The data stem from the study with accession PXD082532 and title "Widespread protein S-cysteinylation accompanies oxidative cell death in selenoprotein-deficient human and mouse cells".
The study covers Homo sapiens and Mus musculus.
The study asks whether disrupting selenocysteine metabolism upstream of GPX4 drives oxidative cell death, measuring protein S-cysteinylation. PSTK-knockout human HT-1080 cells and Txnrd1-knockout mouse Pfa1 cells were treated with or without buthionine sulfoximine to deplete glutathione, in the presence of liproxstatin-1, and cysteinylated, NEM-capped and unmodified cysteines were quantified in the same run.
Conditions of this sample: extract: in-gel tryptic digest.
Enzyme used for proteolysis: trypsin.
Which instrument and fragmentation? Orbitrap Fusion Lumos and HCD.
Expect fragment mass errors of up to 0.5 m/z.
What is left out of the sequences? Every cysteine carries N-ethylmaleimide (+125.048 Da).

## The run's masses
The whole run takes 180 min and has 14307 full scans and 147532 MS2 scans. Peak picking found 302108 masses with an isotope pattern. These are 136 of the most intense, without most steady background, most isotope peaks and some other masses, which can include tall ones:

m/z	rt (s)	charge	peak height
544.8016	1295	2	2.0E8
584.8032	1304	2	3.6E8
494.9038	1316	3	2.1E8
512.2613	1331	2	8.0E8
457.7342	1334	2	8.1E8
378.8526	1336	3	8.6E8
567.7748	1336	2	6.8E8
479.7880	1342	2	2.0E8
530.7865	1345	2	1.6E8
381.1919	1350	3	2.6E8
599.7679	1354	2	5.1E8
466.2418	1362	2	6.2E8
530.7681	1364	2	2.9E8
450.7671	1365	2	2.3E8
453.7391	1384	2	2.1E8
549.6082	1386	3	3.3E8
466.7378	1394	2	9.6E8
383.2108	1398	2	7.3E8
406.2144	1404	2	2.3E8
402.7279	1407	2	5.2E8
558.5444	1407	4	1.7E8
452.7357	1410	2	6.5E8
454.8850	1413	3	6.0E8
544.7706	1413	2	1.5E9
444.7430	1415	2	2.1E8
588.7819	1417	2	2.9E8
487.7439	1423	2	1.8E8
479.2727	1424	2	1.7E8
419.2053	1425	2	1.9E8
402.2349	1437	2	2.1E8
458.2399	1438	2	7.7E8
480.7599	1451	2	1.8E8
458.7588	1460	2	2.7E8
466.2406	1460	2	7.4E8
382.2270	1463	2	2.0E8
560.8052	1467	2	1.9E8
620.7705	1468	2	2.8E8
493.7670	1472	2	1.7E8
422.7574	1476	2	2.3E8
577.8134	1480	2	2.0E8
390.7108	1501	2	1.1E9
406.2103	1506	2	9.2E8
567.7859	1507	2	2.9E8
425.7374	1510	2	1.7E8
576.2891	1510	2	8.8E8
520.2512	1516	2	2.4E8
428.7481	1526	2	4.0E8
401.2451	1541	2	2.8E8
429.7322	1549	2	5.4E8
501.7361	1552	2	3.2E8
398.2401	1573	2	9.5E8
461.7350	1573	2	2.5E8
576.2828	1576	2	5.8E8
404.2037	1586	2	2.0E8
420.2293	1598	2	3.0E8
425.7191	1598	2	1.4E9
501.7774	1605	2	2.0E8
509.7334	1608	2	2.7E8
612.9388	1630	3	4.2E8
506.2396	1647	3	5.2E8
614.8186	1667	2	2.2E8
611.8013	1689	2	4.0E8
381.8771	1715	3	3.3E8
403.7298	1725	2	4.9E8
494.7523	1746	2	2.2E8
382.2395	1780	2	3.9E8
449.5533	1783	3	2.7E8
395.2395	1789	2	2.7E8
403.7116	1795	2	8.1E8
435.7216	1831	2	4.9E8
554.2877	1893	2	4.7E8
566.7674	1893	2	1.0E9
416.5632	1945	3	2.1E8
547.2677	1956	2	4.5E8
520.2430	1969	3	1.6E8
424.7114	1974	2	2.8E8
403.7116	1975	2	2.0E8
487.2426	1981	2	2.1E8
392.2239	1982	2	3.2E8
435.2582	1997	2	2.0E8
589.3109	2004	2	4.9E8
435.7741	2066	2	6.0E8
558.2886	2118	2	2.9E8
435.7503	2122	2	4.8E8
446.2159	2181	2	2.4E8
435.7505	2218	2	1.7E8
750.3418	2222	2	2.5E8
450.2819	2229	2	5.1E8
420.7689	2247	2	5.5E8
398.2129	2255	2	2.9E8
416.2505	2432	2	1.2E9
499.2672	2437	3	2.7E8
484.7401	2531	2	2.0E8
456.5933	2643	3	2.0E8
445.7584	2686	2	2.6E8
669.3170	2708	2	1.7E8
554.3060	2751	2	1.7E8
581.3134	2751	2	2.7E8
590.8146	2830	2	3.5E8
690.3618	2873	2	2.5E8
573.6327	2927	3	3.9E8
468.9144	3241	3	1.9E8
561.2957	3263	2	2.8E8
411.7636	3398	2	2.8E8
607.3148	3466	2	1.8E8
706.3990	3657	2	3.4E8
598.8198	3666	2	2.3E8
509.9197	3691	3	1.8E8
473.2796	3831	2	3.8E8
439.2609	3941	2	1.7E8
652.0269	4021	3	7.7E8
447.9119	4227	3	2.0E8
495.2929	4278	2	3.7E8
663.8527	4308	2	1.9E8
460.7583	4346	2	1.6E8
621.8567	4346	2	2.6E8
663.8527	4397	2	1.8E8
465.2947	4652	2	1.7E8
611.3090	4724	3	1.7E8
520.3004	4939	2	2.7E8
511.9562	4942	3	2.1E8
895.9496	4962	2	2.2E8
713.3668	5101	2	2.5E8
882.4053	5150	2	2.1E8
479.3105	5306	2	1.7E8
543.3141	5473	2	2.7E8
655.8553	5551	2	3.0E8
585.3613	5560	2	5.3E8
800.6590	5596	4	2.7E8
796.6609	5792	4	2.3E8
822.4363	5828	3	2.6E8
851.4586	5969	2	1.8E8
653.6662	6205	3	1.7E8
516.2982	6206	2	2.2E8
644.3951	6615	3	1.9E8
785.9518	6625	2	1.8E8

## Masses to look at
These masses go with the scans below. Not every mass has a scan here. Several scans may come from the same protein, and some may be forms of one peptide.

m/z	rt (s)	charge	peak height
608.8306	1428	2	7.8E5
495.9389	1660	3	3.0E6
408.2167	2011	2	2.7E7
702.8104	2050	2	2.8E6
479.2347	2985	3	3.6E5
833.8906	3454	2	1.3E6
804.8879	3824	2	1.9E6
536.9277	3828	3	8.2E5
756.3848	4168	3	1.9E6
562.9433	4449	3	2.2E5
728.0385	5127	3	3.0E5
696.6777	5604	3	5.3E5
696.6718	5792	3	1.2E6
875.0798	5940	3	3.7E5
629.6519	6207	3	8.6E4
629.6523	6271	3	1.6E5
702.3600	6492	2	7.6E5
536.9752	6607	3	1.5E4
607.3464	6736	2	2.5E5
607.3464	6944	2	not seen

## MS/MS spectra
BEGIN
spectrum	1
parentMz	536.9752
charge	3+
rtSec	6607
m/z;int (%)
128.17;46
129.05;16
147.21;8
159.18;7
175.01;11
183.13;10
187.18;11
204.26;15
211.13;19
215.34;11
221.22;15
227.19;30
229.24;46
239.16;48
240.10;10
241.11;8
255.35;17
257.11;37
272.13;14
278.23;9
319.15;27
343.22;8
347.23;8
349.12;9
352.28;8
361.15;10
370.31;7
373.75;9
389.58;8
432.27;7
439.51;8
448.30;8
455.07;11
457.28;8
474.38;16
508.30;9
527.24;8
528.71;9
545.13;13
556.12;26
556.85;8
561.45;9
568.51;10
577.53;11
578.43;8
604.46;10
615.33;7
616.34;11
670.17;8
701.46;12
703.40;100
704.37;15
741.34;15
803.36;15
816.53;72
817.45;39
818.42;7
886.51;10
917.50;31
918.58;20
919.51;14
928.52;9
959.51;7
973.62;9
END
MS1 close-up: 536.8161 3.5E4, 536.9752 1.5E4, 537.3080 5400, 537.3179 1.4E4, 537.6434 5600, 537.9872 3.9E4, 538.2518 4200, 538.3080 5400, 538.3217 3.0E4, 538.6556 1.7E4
Best candidate: (+42.01)-IVFPHGITLDLVSR
Confidence: 85%
Other contenders: another sequence or form, 15%
Protein: Prolow-density lipoprotein receptor-related protein 1 (LRP1, Q07954, Homo sapiens)
Explained peaks:
  175.01 y1 +R
  361.15 y3 +VS
  474.38 y4 +L
  803.36 y7 +TLD
  973.62 y9 +GI
  556.12 y10^2 +H
  604.46 y11^2 +P
  255.35 b2 +(+42.01)-IV
  347.23 b6^2
  568.51 b10^2
  343.22 y3-H2O
  457.28 y4-NH3
  128.17 a1
  227.19 a2

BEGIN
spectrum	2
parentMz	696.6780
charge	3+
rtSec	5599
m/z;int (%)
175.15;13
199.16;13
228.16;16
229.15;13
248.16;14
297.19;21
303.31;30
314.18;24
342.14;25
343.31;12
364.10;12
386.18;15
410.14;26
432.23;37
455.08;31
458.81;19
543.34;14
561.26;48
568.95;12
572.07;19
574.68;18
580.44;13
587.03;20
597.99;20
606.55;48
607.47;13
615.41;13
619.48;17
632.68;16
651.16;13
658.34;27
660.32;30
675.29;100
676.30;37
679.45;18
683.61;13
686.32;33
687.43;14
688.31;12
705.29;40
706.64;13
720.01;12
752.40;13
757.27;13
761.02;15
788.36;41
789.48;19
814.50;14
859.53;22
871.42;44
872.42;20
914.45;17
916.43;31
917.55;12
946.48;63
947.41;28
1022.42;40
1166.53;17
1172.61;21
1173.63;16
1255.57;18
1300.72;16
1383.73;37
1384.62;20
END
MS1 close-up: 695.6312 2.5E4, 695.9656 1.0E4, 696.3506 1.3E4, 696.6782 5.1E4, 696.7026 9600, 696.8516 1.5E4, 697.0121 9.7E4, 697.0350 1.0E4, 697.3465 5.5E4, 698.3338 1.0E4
Best candidate: CLLIHPNPESALNEEAGR
Confidence: 99%
Other contenders: none found
Protein: Ubiquitin-conjugating enzyme E2 S (UBE2S, Q16763, Homo sapiens)
Explained peaks:
  175.15 y1 +R
  303.31 y3 +AG
  432.23 y4 +E
  561.26 y5 +E
  675.29 y6 +N
  788.36 y7 +L
  859.53 y8 +A
  946.48 y9 +S
  1172.61 y11 +PE
  587.03 y11^2
  1383.73 y13 +PN
  761.02 y14^2 +H
  342.14 b2 +CL
  705.29 b5 +LIH
  916.43 b7 +PN
  458.81 b7^2
  572.07 b9^2 +PE
  615.41 b10^2 +S
  1300.72 b11 +A
  651.16 b11^2
  543.34 y5-H2O
  314.18 a2
  676.30 y6+i
  789.48 y7+i
  917.55 b7+i
  947.41 y9+i
  1173.63 y11+i
  1384.62 y13+i

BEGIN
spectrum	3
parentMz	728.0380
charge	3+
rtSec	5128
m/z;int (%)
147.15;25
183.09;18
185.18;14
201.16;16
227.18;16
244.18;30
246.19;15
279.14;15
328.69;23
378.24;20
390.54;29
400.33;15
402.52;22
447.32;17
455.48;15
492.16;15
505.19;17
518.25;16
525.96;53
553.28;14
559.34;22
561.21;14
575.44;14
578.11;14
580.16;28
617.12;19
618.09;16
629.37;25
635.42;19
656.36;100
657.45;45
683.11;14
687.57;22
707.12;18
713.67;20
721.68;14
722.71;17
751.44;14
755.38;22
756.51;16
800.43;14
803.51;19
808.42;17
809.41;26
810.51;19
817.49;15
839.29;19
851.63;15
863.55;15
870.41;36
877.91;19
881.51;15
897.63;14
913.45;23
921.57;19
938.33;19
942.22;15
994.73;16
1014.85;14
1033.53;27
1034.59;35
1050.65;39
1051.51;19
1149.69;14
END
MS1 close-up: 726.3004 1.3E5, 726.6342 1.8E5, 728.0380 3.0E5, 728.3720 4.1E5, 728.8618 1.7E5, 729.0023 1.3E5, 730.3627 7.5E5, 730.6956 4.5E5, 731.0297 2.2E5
Best candidate: GPN(+0.98)GRDPLLEVYDVPPSVEK
Confidence: 90%
Other contenders: none found
Protein: Breast cancer anti-estrogen resistance protein 1 (BCAR1, P56945, Homo sapiens)
Explained peaks:
  147.15 y1 +K
  559.34 y5
  656.36 y6 +P
  328.69 y6^2
  755.38 y7 +V
  378.24 y7^2
  870.41 y8 +D
  1033.53 y9 +Y
  1014.85 y18^2
  808.42 b8
  921.57 b9 +L
  1050.65 b10 +E
  525.96 b10^2
  1149.69 b11 +V
  575.44 b11^2
  803.51 b15-H2O^2
  657.45 y6+i
  1051.51 b10+i

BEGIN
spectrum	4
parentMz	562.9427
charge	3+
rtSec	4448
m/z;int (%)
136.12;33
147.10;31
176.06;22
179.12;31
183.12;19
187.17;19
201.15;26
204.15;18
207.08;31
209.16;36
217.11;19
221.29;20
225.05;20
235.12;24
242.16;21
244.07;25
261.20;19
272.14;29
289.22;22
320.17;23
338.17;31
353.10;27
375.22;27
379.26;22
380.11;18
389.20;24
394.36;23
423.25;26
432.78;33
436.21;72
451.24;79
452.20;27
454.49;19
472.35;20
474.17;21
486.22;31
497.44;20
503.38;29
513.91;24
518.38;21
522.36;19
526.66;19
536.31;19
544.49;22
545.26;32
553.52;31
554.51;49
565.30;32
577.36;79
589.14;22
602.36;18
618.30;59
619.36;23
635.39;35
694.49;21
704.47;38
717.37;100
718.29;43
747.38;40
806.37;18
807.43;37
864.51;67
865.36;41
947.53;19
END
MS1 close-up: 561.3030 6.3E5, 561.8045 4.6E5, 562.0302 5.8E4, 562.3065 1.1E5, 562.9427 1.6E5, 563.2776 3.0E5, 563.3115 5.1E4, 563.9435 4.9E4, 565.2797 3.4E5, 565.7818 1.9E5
Best candidate: HAELIASTFVDQCK
Confidence: 99%
Other contenders: none found
Protein: Ataxin-10 (ATXN10, Q9UBB4, Homo sapiens)
Explained peaks:
  147.10 y1 +K
  375.22 y2 +C
  503.38 y3 +Q
  618.30 y4 +D
  717.37 y5 +V
  864.51 y6 +F
  432.78 y6^2
  209.16 b2 +HA
  338.17 b3 +E
  451.24 b4 +L
  635.39 b6 +IA
  320.17 b3-H2O
  423.25 a4
  536.31 a5
  486.22 b9^2 or y3-NH3
  452.20 b4+i
  619.36 y4+i
  718.29 y5+i
  865.36 y6+i

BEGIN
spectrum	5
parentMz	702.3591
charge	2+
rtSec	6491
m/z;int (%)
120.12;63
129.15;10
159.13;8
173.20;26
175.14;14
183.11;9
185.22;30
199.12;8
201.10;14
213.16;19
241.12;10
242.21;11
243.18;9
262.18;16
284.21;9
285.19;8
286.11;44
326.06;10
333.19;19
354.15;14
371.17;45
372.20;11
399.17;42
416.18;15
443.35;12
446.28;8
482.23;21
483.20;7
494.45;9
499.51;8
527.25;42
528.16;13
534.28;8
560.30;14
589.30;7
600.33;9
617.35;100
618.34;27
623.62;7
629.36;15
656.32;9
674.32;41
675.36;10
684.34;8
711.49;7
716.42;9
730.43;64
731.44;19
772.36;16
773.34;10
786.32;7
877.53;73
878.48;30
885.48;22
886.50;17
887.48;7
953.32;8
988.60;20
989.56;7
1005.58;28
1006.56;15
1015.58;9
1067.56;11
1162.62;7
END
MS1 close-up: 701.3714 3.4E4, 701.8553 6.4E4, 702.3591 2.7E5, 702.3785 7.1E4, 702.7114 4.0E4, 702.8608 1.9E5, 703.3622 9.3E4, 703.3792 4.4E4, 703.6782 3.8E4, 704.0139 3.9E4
Best candidate: CGLQFLGNIASR
Confidence: 99%
Other contenders: none found
Protein: Ataxin-10 (ATXN10, Q9UBB4, Homo sapiens)
Explained peaks:
  175.14 y1 +R
  262.18 y2 +S
  333.19 y3 +A
  446.28 y4 +I
  560.30 y5 +N
  617.35 y6 +G
  730.43 y7 +L
  877.53 y8 +F
  1005.58 y9 +Q
  286.11 b2 +CG
  399.17 b3 +L
  527.25 b4 +Q
  674.32 b5 +F
  600.33 y6-NH3
  656.32 b5-H2O
  201.10 a1
  371.17 a3
  120.12 imm. F
  528.16 b4+i
  618.34 y6+i
  675.36 b5+i
  731.44 y7+i
  878.48 y8+i
  1006.56 y9+i

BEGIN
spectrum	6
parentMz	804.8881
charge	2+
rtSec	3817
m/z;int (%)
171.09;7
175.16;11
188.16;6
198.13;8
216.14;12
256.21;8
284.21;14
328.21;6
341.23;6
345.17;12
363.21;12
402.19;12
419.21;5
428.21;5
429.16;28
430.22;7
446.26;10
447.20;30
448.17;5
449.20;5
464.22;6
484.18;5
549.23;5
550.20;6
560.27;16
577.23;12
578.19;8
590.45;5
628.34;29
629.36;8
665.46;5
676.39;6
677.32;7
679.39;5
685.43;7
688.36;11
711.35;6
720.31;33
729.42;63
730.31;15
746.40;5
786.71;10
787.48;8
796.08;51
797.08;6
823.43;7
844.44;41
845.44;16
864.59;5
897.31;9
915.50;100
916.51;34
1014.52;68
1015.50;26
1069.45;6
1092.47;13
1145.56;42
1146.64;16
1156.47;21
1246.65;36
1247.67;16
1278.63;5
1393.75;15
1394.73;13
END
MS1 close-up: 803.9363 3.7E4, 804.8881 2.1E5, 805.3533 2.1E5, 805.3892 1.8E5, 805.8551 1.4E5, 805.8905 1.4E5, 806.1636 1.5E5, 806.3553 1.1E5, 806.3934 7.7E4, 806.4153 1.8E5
Best candidate: QSFTMVADTPENLR
Confidence: 99%
Other contenders: none found
Protein: LIM and SH3 domain protein 1 (LASP1, Q14847, Homo sapiens)
Explained peaks:
  175.16 y1 +R
  402.19 y3 +NL
  628.34 y5 +PE
  729.42 y6 +T
  844.44 y7 +D
  915.50 y8 +A
  1014.52 y9 +V
  1145.56 y10 +M
  1246.65 y11 +T
  1393.75 y12 +F
  216.14 b2 +QS
  363.21 b3 +F
  464.22 b4 +T
  711.35 y6-H2O
  688.36 y12-H2O^2
  198.13 b2-H2O
  345.17 b3-H2O
  446.26 b4-H2O
  447.20 b4-NH3
  577.23 b5-H2O
  676.39 b6-H2O
  677.32 b6-NH3
  188.16 a2
  796.08 prec-H2O^2
  448.17 b4-NH3+i
  629.36 y5+i
  730.31 y6+i
  845.44 y7+i
  916.51 y8+i
  1015.50 y9+i
  1146.64 y10+i
  1247.67 y11+i
  1394.73 y12+i

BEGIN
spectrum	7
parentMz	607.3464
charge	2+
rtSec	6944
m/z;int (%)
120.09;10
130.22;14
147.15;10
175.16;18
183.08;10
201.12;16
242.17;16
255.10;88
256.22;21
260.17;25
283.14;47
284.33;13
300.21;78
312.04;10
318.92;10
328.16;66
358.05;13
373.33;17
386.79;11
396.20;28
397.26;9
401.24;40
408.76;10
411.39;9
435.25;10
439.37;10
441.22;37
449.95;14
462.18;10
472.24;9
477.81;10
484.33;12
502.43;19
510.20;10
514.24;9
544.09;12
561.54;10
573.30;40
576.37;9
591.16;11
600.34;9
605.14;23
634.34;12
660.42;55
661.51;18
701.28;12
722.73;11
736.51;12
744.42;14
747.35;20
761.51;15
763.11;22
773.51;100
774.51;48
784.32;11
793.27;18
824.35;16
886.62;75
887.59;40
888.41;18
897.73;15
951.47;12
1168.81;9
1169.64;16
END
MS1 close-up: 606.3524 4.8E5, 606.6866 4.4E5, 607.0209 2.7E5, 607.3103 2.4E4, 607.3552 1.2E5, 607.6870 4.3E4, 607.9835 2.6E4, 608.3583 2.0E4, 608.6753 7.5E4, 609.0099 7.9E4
Best candidate: CVLLSAELLK
Confidence: 75%
Other contenders: CVLLSAEILK, 25%
I/L variants: identical fragment masses.
Protein: Trafficking protein particle complex subunit 8 (TRAPPC8, Q9Y2L5, Homo sapiens)
Explained peaks (first sequence):
  147.15 y1 +K
  260.17 y2 +L
  373.33 y3 +L
  502.43 y4 +E
  573.30 y5 +A
  660.42 y6 +S
  773.51 y7 +L
  886.62 y8 +L
  328.16 b2 +CV
  441.22 b3 +L
  242.17 y2-H2O
  201.12 a1
  300.21 a2
  484.33 y4-H2O or y9-H2O^2
  661.51 y6+i
  774.51 y7+i
  887.59 y8+i

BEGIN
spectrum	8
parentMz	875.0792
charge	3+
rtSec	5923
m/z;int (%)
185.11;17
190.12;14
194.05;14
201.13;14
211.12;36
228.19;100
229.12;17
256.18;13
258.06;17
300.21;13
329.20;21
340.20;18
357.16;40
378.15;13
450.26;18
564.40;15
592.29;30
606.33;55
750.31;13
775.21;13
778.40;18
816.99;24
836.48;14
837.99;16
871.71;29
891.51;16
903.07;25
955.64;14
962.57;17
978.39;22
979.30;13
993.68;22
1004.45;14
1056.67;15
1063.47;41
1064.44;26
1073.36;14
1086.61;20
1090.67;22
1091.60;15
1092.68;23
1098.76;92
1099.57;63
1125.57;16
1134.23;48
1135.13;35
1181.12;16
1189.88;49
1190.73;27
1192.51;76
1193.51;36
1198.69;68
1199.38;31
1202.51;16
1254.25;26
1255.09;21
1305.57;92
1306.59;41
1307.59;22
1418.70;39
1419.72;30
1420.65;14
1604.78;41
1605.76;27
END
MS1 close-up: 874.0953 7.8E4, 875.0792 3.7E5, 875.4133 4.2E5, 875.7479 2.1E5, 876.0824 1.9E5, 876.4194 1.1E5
Best candidate: VQEAPIDEHWIIECNDGVFQR
Confidence: 99%
Other contenders: none found
Protein: Guanidinoacetate N-methyltransferase (GAMT, Q14353, Homo sapiens)
Explained peaks:
  450.26 y3 +FQR
  606.33 y5 +GV
  1063.47 y8 +CND
  1192.51 y9 +E
  1305.57 y10 +I
  1418.70 y11 +I
  1604.78 y12 +W
  871.71 y13^2 +H
  993.68 y15^2 +DE
  1098.76 y17^2 +PI
  1134.23 y18^2 +A
  1198.69 y19^2 +E
  228.19 b2 +VQ
  357.16 b3 +E
  211.12 b2-NH3
  340.20 b3-NH3
  329.20 a3
  1064.44 y8+i
  1193.51 y9+i
  1306.59 y10+i
  1419.72 y11+i
  1605.76 y12+i

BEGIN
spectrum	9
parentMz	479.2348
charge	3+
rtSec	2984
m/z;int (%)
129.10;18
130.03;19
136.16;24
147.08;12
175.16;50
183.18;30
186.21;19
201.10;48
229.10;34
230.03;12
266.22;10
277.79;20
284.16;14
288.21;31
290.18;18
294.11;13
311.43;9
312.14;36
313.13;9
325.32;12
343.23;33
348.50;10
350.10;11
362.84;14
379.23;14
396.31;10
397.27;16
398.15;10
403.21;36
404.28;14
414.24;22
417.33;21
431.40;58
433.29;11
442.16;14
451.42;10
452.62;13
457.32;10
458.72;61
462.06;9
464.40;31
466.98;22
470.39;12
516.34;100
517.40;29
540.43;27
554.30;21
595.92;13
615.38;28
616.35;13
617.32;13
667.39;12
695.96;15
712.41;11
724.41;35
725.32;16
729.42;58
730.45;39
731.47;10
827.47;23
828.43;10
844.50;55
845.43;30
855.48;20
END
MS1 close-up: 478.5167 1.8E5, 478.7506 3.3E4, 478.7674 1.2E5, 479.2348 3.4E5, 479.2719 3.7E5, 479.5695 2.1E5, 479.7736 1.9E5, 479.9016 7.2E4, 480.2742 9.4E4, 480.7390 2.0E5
Best candidate: CQFAHGIHELR
Confidence: 99%
Other contenders: none found
Protein: mRNA decay activator protein ZFP36L1 (ZFP36L1, Q07352, Homo sapiens)
Explained peaks:
  175.16 y1 +R
  288.21 y2 +L
  417.33 y3 +E
  554.30 y4 +H
  277.79 y4^2
  667.39 y5 +I
  724.41 y6 +G
  362.84 y6^2
  431.40 y7^2 +H
  466.98 y8^2 +A
  540.43 y9^2 +F
  712.41 b5
  201.10 a1
  725.32 y6+i

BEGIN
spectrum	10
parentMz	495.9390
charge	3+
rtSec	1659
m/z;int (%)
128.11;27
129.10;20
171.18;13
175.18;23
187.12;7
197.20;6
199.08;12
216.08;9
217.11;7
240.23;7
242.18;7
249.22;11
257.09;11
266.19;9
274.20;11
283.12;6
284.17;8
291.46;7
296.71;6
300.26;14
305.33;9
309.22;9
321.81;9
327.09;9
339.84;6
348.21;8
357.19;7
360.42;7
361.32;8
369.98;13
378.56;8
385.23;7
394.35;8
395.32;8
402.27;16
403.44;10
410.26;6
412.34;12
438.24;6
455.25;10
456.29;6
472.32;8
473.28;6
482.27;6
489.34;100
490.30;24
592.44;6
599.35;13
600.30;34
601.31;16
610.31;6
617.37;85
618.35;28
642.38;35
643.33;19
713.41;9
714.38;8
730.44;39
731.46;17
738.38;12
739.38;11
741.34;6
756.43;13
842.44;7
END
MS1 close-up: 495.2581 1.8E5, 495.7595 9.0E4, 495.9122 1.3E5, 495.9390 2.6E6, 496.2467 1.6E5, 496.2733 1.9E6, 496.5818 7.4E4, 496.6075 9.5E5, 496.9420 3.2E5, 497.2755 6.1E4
Best candidate: (+42.01)-LKQQSELQSQVR
Confidence: 80%
Other contenders: another sequence or form, 20%
Protein: LIM and SH3 domain protein 1 (LASP1, Q14847, Homo sapiens), if the peptide is right
Explained peaks:
  175.18 y1 +R
  274.20 y2 +V
  402.27 y3 +Q
  489.34 y4 +S
  617.37 y5 +Q
  309.22 y5^2
  730.44 y6 +L
  284.17 b2 +(+42.01)-LK
  412.34 b3 +Q
  756.43 b6 +QSE
  385.23 y3-NH3
  472.32 y4-NH3
  600.30 y5-NH3
  713.41 y6-NH3
  842.44 y7-NH3
  266.19 b2-H2O
  394.35 b3-H2O
  395.32 b3-NH3
  610.31 b5-NH3
  738.38 b6-H2O
  128.11 a1
  599.35 y5-H2O or a5
  490.30 y4+i
  601.31 y5-NH3+i
  618.35 y5+i
  731.46 y6+i

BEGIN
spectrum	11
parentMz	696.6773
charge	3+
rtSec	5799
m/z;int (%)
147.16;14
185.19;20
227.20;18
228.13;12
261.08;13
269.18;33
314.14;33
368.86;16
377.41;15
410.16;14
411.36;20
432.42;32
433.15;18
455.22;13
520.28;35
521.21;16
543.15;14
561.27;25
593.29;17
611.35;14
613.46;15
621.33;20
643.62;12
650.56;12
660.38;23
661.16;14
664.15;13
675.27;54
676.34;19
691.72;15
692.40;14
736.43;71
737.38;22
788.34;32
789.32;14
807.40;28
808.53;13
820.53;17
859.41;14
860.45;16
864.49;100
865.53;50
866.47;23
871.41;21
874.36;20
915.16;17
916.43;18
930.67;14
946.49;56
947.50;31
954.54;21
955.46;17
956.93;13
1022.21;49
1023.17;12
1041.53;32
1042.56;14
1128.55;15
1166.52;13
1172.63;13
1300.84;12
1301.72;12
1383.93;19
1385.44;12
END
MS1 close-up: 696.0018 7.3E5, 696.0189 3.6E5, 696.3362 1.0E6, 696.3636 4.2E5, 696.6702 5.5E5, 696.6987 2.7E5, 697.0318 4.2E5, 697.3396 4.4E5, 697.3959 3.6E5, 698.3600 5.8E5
The same precursor as scan 2, but 3 min later. The peaks in common include scan 2's b7, y4, y5, y6, y7, y8, y9 and y11.
Best candidate: CLLIHPNPESALNEEAGR
Confidence: 99%
Other contenders: none found
Protein: Ubiquitin-conjugating enzyme E2 S (UBE2S, Q16763, Homo sapiens)
Explained peaks:
  432.42 y4
  561.27 y5 +E
  675.27 y6 +N
  788.34 y7 +L
  859.41 y8 +A
  946.49 y9 +S
  1172.63 y11 +PE
  692.40 y13^2 +PN
  874.36 y16^2 +LIH
  930.67 y17^2 +L
  455.22 b3 +CLL
  916.43 b7
  314.14 a2
  676.34 y6+i
  789.32 y7+i
  947.50 y9+i

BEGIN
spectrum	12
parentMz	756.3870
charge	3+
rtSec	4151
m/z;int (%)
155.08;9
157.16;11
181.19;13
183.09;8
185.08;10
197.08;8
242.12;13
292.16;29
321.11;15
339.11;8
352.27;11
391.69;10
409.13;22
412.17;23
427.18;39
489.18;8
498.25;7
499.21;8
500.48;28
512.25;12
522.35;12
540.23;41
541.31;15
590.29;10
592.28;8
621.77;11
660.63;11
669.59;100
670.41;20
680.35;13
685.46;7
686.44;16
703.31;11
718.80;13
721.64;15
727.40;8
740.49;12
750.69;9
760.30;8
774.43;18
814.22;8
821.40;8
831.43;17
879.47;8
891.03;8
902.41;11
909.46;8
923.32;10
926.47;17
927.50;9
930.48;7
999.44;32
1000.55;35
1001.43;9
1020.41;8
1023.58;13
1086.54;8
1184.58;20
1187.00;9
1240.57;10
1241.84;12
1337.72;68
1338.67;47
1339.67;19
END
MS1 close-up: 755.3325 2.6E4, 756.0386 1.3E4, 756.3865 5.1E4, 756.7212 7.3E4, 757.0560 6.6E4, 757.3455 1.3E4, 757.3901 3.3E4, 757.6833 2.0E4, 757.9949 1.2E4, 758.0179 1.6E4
Best candidate: (+42.01)-AQQGLYQVPGPSPQFQSPPAK
Confidence: 80%
Other contenders: another sequence or form, 20%
Protein: Breast cancer anti-estrogen resistance protein 1 (BCAR1, P56945, Homo sapiens), if the peptide is right
Explained peaks:
  412.17 y4
  499.21 y5 +S
  774.43 y7 +FQ
  902.41 y8 +Q
  999.44 y9 +P
  500.48 y9^2
  1086.54 y10 +S
  592.28 y11^2 +P
  1240.57 y12 +G
  1337.72 y13 +P
  669.59 y13^2
  718.80 y14^2 +V
  242.12 b2 +(+42.01)-AQ
  427.18 b4 +QG
  540.23 b5 +L
  703.31 b6 +Y
  831.43 b7 +Q
  930.48 b8 +V
  821.40 b15^2
  409.13 b4-H2O
  522.35 b5-H2O
  685.46 b6-H2O
  512.25 a5
  352.27 b6^2 or b3-H2O
  750.69 prec-H2O^3
  541.31 b5+i
  1338.67 y13+i

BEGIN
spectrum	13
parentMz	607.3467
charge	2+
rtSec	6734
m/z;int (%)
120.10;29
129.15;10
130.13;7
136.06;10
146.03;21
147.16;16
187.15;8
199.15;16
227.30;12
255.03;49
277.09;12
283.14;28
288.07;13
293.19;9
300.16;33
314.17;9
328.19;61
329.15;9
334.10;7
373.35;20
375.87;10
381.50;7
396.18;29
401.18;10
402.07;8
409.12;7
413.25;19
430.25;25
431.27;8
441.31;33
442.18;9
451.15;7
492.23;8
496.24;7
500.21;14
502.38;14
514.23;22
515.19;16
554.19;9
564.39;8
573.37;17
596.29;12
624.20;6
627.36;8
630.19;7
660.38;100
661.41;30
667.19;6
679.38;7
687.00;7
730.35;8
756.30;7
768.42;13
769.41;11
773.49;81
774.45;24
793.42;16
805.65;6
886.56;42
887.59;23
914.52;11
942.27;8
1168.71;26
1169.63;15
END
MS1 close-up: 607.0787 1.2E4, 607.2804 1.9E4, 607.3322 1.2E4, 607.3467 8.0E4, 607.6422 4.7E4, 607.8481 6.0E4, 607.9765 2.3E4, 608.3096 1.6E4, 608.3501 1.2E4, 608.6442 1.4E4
Best candidate: CVLLSAELLK
Confidence: 75%
Other contenders: CVLLSAEILK, 25%
I/L variants: identical fragment masses.
Protein: Trafficking protein particle complex subunit 8 (TRAPPC8, Q9Y2L5, Homo sapiens)
Explained peaks (first sequence):
  147.16 y1 +K
  373.35 y3 +LL
  502.38 y4 +E
  573.37 y5 +A
  660.38 y6 +S
  773.49 y7 +L
  886.56 y8 +L
  328.19 b2 +CV
  441.31 b3 +L
  554.19 b4 +L
  129.15 y1-H2O
  300.16 a2
  413.25 a3
  442.18 b3+i
  661.41 y6+i
  774.45 y7+i
  887.59 y8+i

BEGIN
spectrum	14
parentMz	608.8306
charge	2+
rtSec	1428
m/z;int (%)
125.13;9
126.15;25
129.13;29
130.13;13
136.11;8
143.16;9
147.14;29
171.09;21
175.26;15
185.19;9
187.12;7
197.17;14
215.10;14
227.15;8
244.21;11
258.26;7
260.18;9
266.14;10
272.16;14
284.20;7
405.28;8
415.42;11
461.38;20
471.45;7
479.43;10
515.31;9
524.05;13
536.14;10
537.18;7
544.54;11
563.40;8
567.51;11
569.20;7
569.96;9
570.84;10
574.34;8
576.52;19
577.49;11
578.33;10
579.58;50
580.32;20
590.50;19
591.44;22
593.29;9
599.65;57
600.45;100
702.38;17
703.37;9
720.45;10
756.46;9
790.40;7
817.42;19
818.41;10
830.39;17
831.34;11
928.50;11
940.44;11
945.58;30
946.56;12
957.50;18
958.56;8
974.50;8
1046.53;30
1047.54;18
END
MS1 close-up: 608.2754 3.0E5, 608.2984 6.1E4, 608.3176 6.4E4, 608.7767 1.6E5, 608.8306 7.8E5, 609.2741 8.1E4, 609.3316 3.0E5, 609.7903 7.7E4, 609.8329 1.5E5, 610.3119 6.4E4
Best candidate: (+42.01)-KTQDQISNIK
Confidence: 90%
Other contenders: none found
Protein: LIM and SH3 domain protein 1 (LASP1, Q14847, Homo sapiens)
Explained peaks:
  147.14 y1 +K
  260.18 y2 +I
  461.38 y4 +SN
  574.34 y5 +I
  702.38 y6 +Q
  817.42 y7 +D
  945.58 y8 +Q
  1046.53 y9 +T
  171.09 b1 +(+42.01)-K
  272.16 b2 +T
  515.31 b4 +QD
  756.46 b6 +QI
  957.50 b8 +SN
  129.13 y1-H2O
  928.50 y8-NH3
  940.44 b8-NH3
  143.16 a1
  244.21 a2
  599.65 prec-H2O^2
  703.37 y6+i
  818.41 y7+i
  946.56 y8+i
  958.56 b8+i
  1047.54 y9+i

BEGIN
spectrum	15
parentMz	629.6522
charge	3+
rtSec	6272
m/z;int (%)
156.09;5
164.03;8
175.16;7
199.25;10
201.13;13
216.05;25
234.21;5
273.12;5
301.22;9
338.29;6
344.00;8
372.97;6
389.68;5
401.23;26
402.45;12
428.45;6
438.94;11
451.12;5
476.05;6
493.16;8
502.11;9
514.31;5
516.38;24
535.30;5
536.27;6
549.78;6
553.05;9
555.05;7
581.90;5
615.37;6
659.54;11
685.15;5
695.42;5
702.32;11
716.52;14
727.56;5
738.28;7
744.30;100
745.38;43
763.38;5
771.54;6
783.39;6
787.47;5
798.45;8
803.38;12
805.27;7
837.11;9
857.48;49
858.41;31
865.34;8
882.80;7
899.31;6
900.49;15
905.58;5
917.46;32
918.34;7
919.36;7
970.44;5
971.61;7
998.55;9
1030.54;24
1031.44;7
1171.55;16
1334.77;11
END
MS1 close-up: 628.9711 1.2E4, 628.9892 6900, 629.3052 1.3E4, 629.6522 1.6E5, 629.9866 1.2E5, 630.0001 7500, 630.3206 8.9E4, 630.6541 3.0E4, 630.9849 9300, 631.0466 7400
Best candidate: SQVTHYSNLLCDLLR
Confidence: 99%
Other contenders: none found
Protein: Breast cancer anti-estrogen resistance protein 1 (BCAR1, P56945, Homo sapiens)
Explained peaks:
  175.16 y1 +R
  401.23 y3 +LL
  201.13 y3^2
  516.38 y4 +D
  744.30 y5 +C
  857.48 y6 +L
  970.44 y7 +L
  1171.55 y9 +SN
  1334.77 y10 +Y
  900.49 y14^2
  216.05 b2 +SQ
  553.05 b5 +VTH
  716.52 b6 +Y
  803.38 b7 +S
  917.46 b8 +N
  1030.54 b9 +L
  535.30 b5-H2O
  536.27 b5-NH3
  745.38 y5+i
  858.41 y6+i
  918.34 b8+i
  1031.44 b9+i

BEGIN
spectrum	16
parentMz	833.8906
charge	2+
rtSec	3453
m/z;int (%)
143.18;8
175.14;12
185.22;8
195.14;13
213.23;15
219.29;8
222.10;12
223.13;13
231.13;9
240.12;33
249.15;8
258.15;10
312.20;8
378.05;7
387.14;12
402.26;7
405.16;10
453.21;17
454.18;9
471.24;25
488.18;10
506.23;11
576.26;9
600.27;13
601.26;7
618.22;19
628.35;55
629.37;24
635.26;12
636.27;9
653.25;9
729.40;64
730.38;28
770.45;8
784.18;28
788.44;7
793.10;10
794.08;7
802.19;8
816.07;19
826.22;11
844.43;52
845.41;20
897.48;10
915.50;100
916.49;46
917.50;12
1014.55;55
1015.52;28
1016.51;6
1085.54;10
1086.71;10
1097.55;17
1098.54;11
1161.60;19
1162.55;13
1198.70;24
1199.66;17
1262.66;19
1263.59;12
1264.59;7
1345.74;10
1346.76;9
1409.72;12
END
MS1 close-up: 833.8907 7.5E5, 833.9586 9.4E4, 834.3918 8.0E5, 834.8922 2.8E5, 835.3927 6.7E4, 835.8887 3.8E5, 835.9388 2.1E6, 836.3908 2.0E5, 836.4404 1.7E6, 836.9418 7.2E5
Compared with scan 6, this peptide measures about 58.00 Da heavier. Shared peaks include scan 6's y1, y3, y5, y6, y7, y8 and y9.
Best candidate: (+42.01)-QSFTM(+15.99)VADTPENLR
Confidence: 85%
Other contenders: another sequence or form, 15%
Protein: LIM and SH3 domain protein 1 (LASP1, Q14847, Homo sapiens)
Explained peaks:
  175.14 y1 +R
  402.26 y3 +NL
  628.35 y5 +PE
  729.40 y6 +T
  844.43 y7 +D
  915.50 y8 +A
  1014.55 y9 +V
  1161.60 y10 +M(+15.99)
  1262.66 y11 +T
  1409.72 y12 +F
  258.15 b2 +(+42.01)-QS
  405.16 b3 +F
  506.23 b4 +T
  653.25 b5 +M(+15.99)
  897.48 y8-H2O
  240.12 b2-H2O
  387.14 b3-H2O
  488.18 b4-H2O
  635.26 b5-H2O
  143.18 a1
  629.37 y5+i
  730.38 y6+i
  845.41 y7+i
  916.49 y8+i
  1015.52 y9+i
  1162.55 y10+i
  1263.59 y11+i

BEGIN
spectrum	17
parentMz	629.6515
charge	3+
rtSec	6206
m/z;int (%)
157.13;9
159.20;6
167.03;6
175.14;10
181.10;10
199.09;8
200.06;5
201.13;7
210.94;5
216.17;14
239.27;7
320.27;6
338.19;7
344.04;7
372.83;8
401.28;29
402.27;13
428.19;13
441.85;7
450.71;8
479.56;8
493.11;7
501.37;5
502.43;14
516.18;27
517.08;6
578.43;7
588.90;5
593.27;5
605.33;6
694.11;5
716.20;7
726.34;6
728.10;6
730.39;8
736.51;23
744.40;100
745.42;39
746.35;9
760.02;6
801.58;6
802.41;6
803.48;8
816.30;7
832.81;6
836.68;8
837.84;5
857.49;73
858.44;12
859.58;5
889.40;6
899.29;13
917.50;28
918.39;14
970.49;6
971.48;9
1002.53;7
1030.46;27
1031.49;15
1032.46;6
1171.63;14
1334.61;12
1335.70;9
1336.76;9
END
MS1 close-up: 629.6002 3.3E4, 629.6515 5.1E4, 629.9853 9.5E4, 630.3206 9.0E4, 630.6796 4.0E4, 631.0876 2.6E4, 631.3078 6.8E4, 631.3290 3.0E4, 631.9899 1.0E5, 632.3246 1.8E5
The same precursor as scan 15. Recurring here: that scan's y1, y3, y3^2, y5, y6, y7, y9 and y10.
Best candidate: SQVTHYSNLLCDLLR
Confidence: 99%
Other contenders: none found
Protein: Breast cancer anti-estrogen resistance protein 1 (BCAR1, P56945, Homo sapiens)
Explained peaks:
  175.14 y1 +R
  401.28 y3 +LL
  201.13 y3^2
  744.40 y5 +CD
  372.83 y5^2
  857.49 y6 +L
  970.49 y7 +L
  1171.63 y9 +SN
  1334.61 y10 +Y
  736.51 y11^2 +H
  836.68 y13^2 +VT
  216.17 b2 +SQ
  803.48 b7
  917.50 b8 +N
  1030.46 b9 +L
  157.13 y1-H2O
  726.34 y5-H2O
  199.09 b2-NH3
  516.18 b9^2 or y4
  745.42 y5+i
  858.44 y6+i
  918.39 b8+i
  1031.49 b9+i
  1335.70 y10+i

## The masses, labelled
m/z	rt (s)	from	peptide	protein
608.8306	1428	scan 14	(+42.01)-KTQDQISNIK	LASP1
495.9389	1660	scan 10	(+42.01)-LKQQSELQSQVR (uncertain)	LASP1, if the peptide is right
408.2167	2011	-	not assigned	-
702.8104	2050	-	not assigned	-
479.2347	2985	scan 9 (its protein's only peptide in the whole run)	CQFAHGIHELR	ZFP36L1 (rests on one peptide)
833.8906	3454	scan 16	(+42.01)-QSFTM(+15.99)VADTPENLR	LASP1
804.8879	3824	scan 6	QSFTMVADTPENLR	LASP1
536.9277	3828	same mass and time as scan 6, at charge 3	QSFTMVADTPENLR	LASP1
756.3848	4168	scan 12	(+42.01)-AQQGLYQVPGPSPQFQSPPAK (uncertain)	BCAR1, if the peptide is right
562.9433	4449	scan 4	HAELIASTFVDQCK	ATXN10
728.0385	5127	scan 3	GPN(+0.98)GRDPLLEVYDVPPSVEK	BCAR1
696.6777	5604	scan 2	CLLIHPNPESALNEEAGR	UBE2S
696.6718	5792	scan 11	CLLIHPNPESALNEEAGR	UBE2S
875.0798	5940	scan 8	VQEAPIDEHWIIECNDGVFQR	GAMT
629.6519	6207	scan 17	SQVTHYSNLLCDLLR	BCAR1
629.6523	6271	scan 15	SQVTHYSNLLCDLLR	BCAR1
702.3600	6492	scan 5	CGLQFLGNIASR	ATXN10
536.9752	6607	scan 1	(+42.01)-IVFPHGITLDLVSR	LRP1
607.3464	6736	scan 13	CVLLSAELLK (I or L uncertain)	TRAPPC8
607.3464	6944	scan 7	CVLLSAELLK (I or L uncertain)	TRAPPC8

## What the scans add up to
- Scans 3, 15 and 17: 2 peptides of Breast cancer anti-estrogen resistance protein 1 (BCAR1, P56945, Homo sapiens). These scans cover residues 276-295 and 810-824 of its 870 residues. Scan 12 may belong here too.
- Scans 4 and 5: 2 peptides of Ataxin-10 (ATXN10, Q9UBB4, Homo sapiens). These scans cover residues 134-145 and 271-284 of its 475 residues.
- Scans 6, 14 and 16: 2 peptides of LIM and SH3 domain protein 1 (LASP1, Q14847, Homo sapiens). These scans cover residues 60-73 and 112-121 of its 261 residues. Scan 10 may belong here too.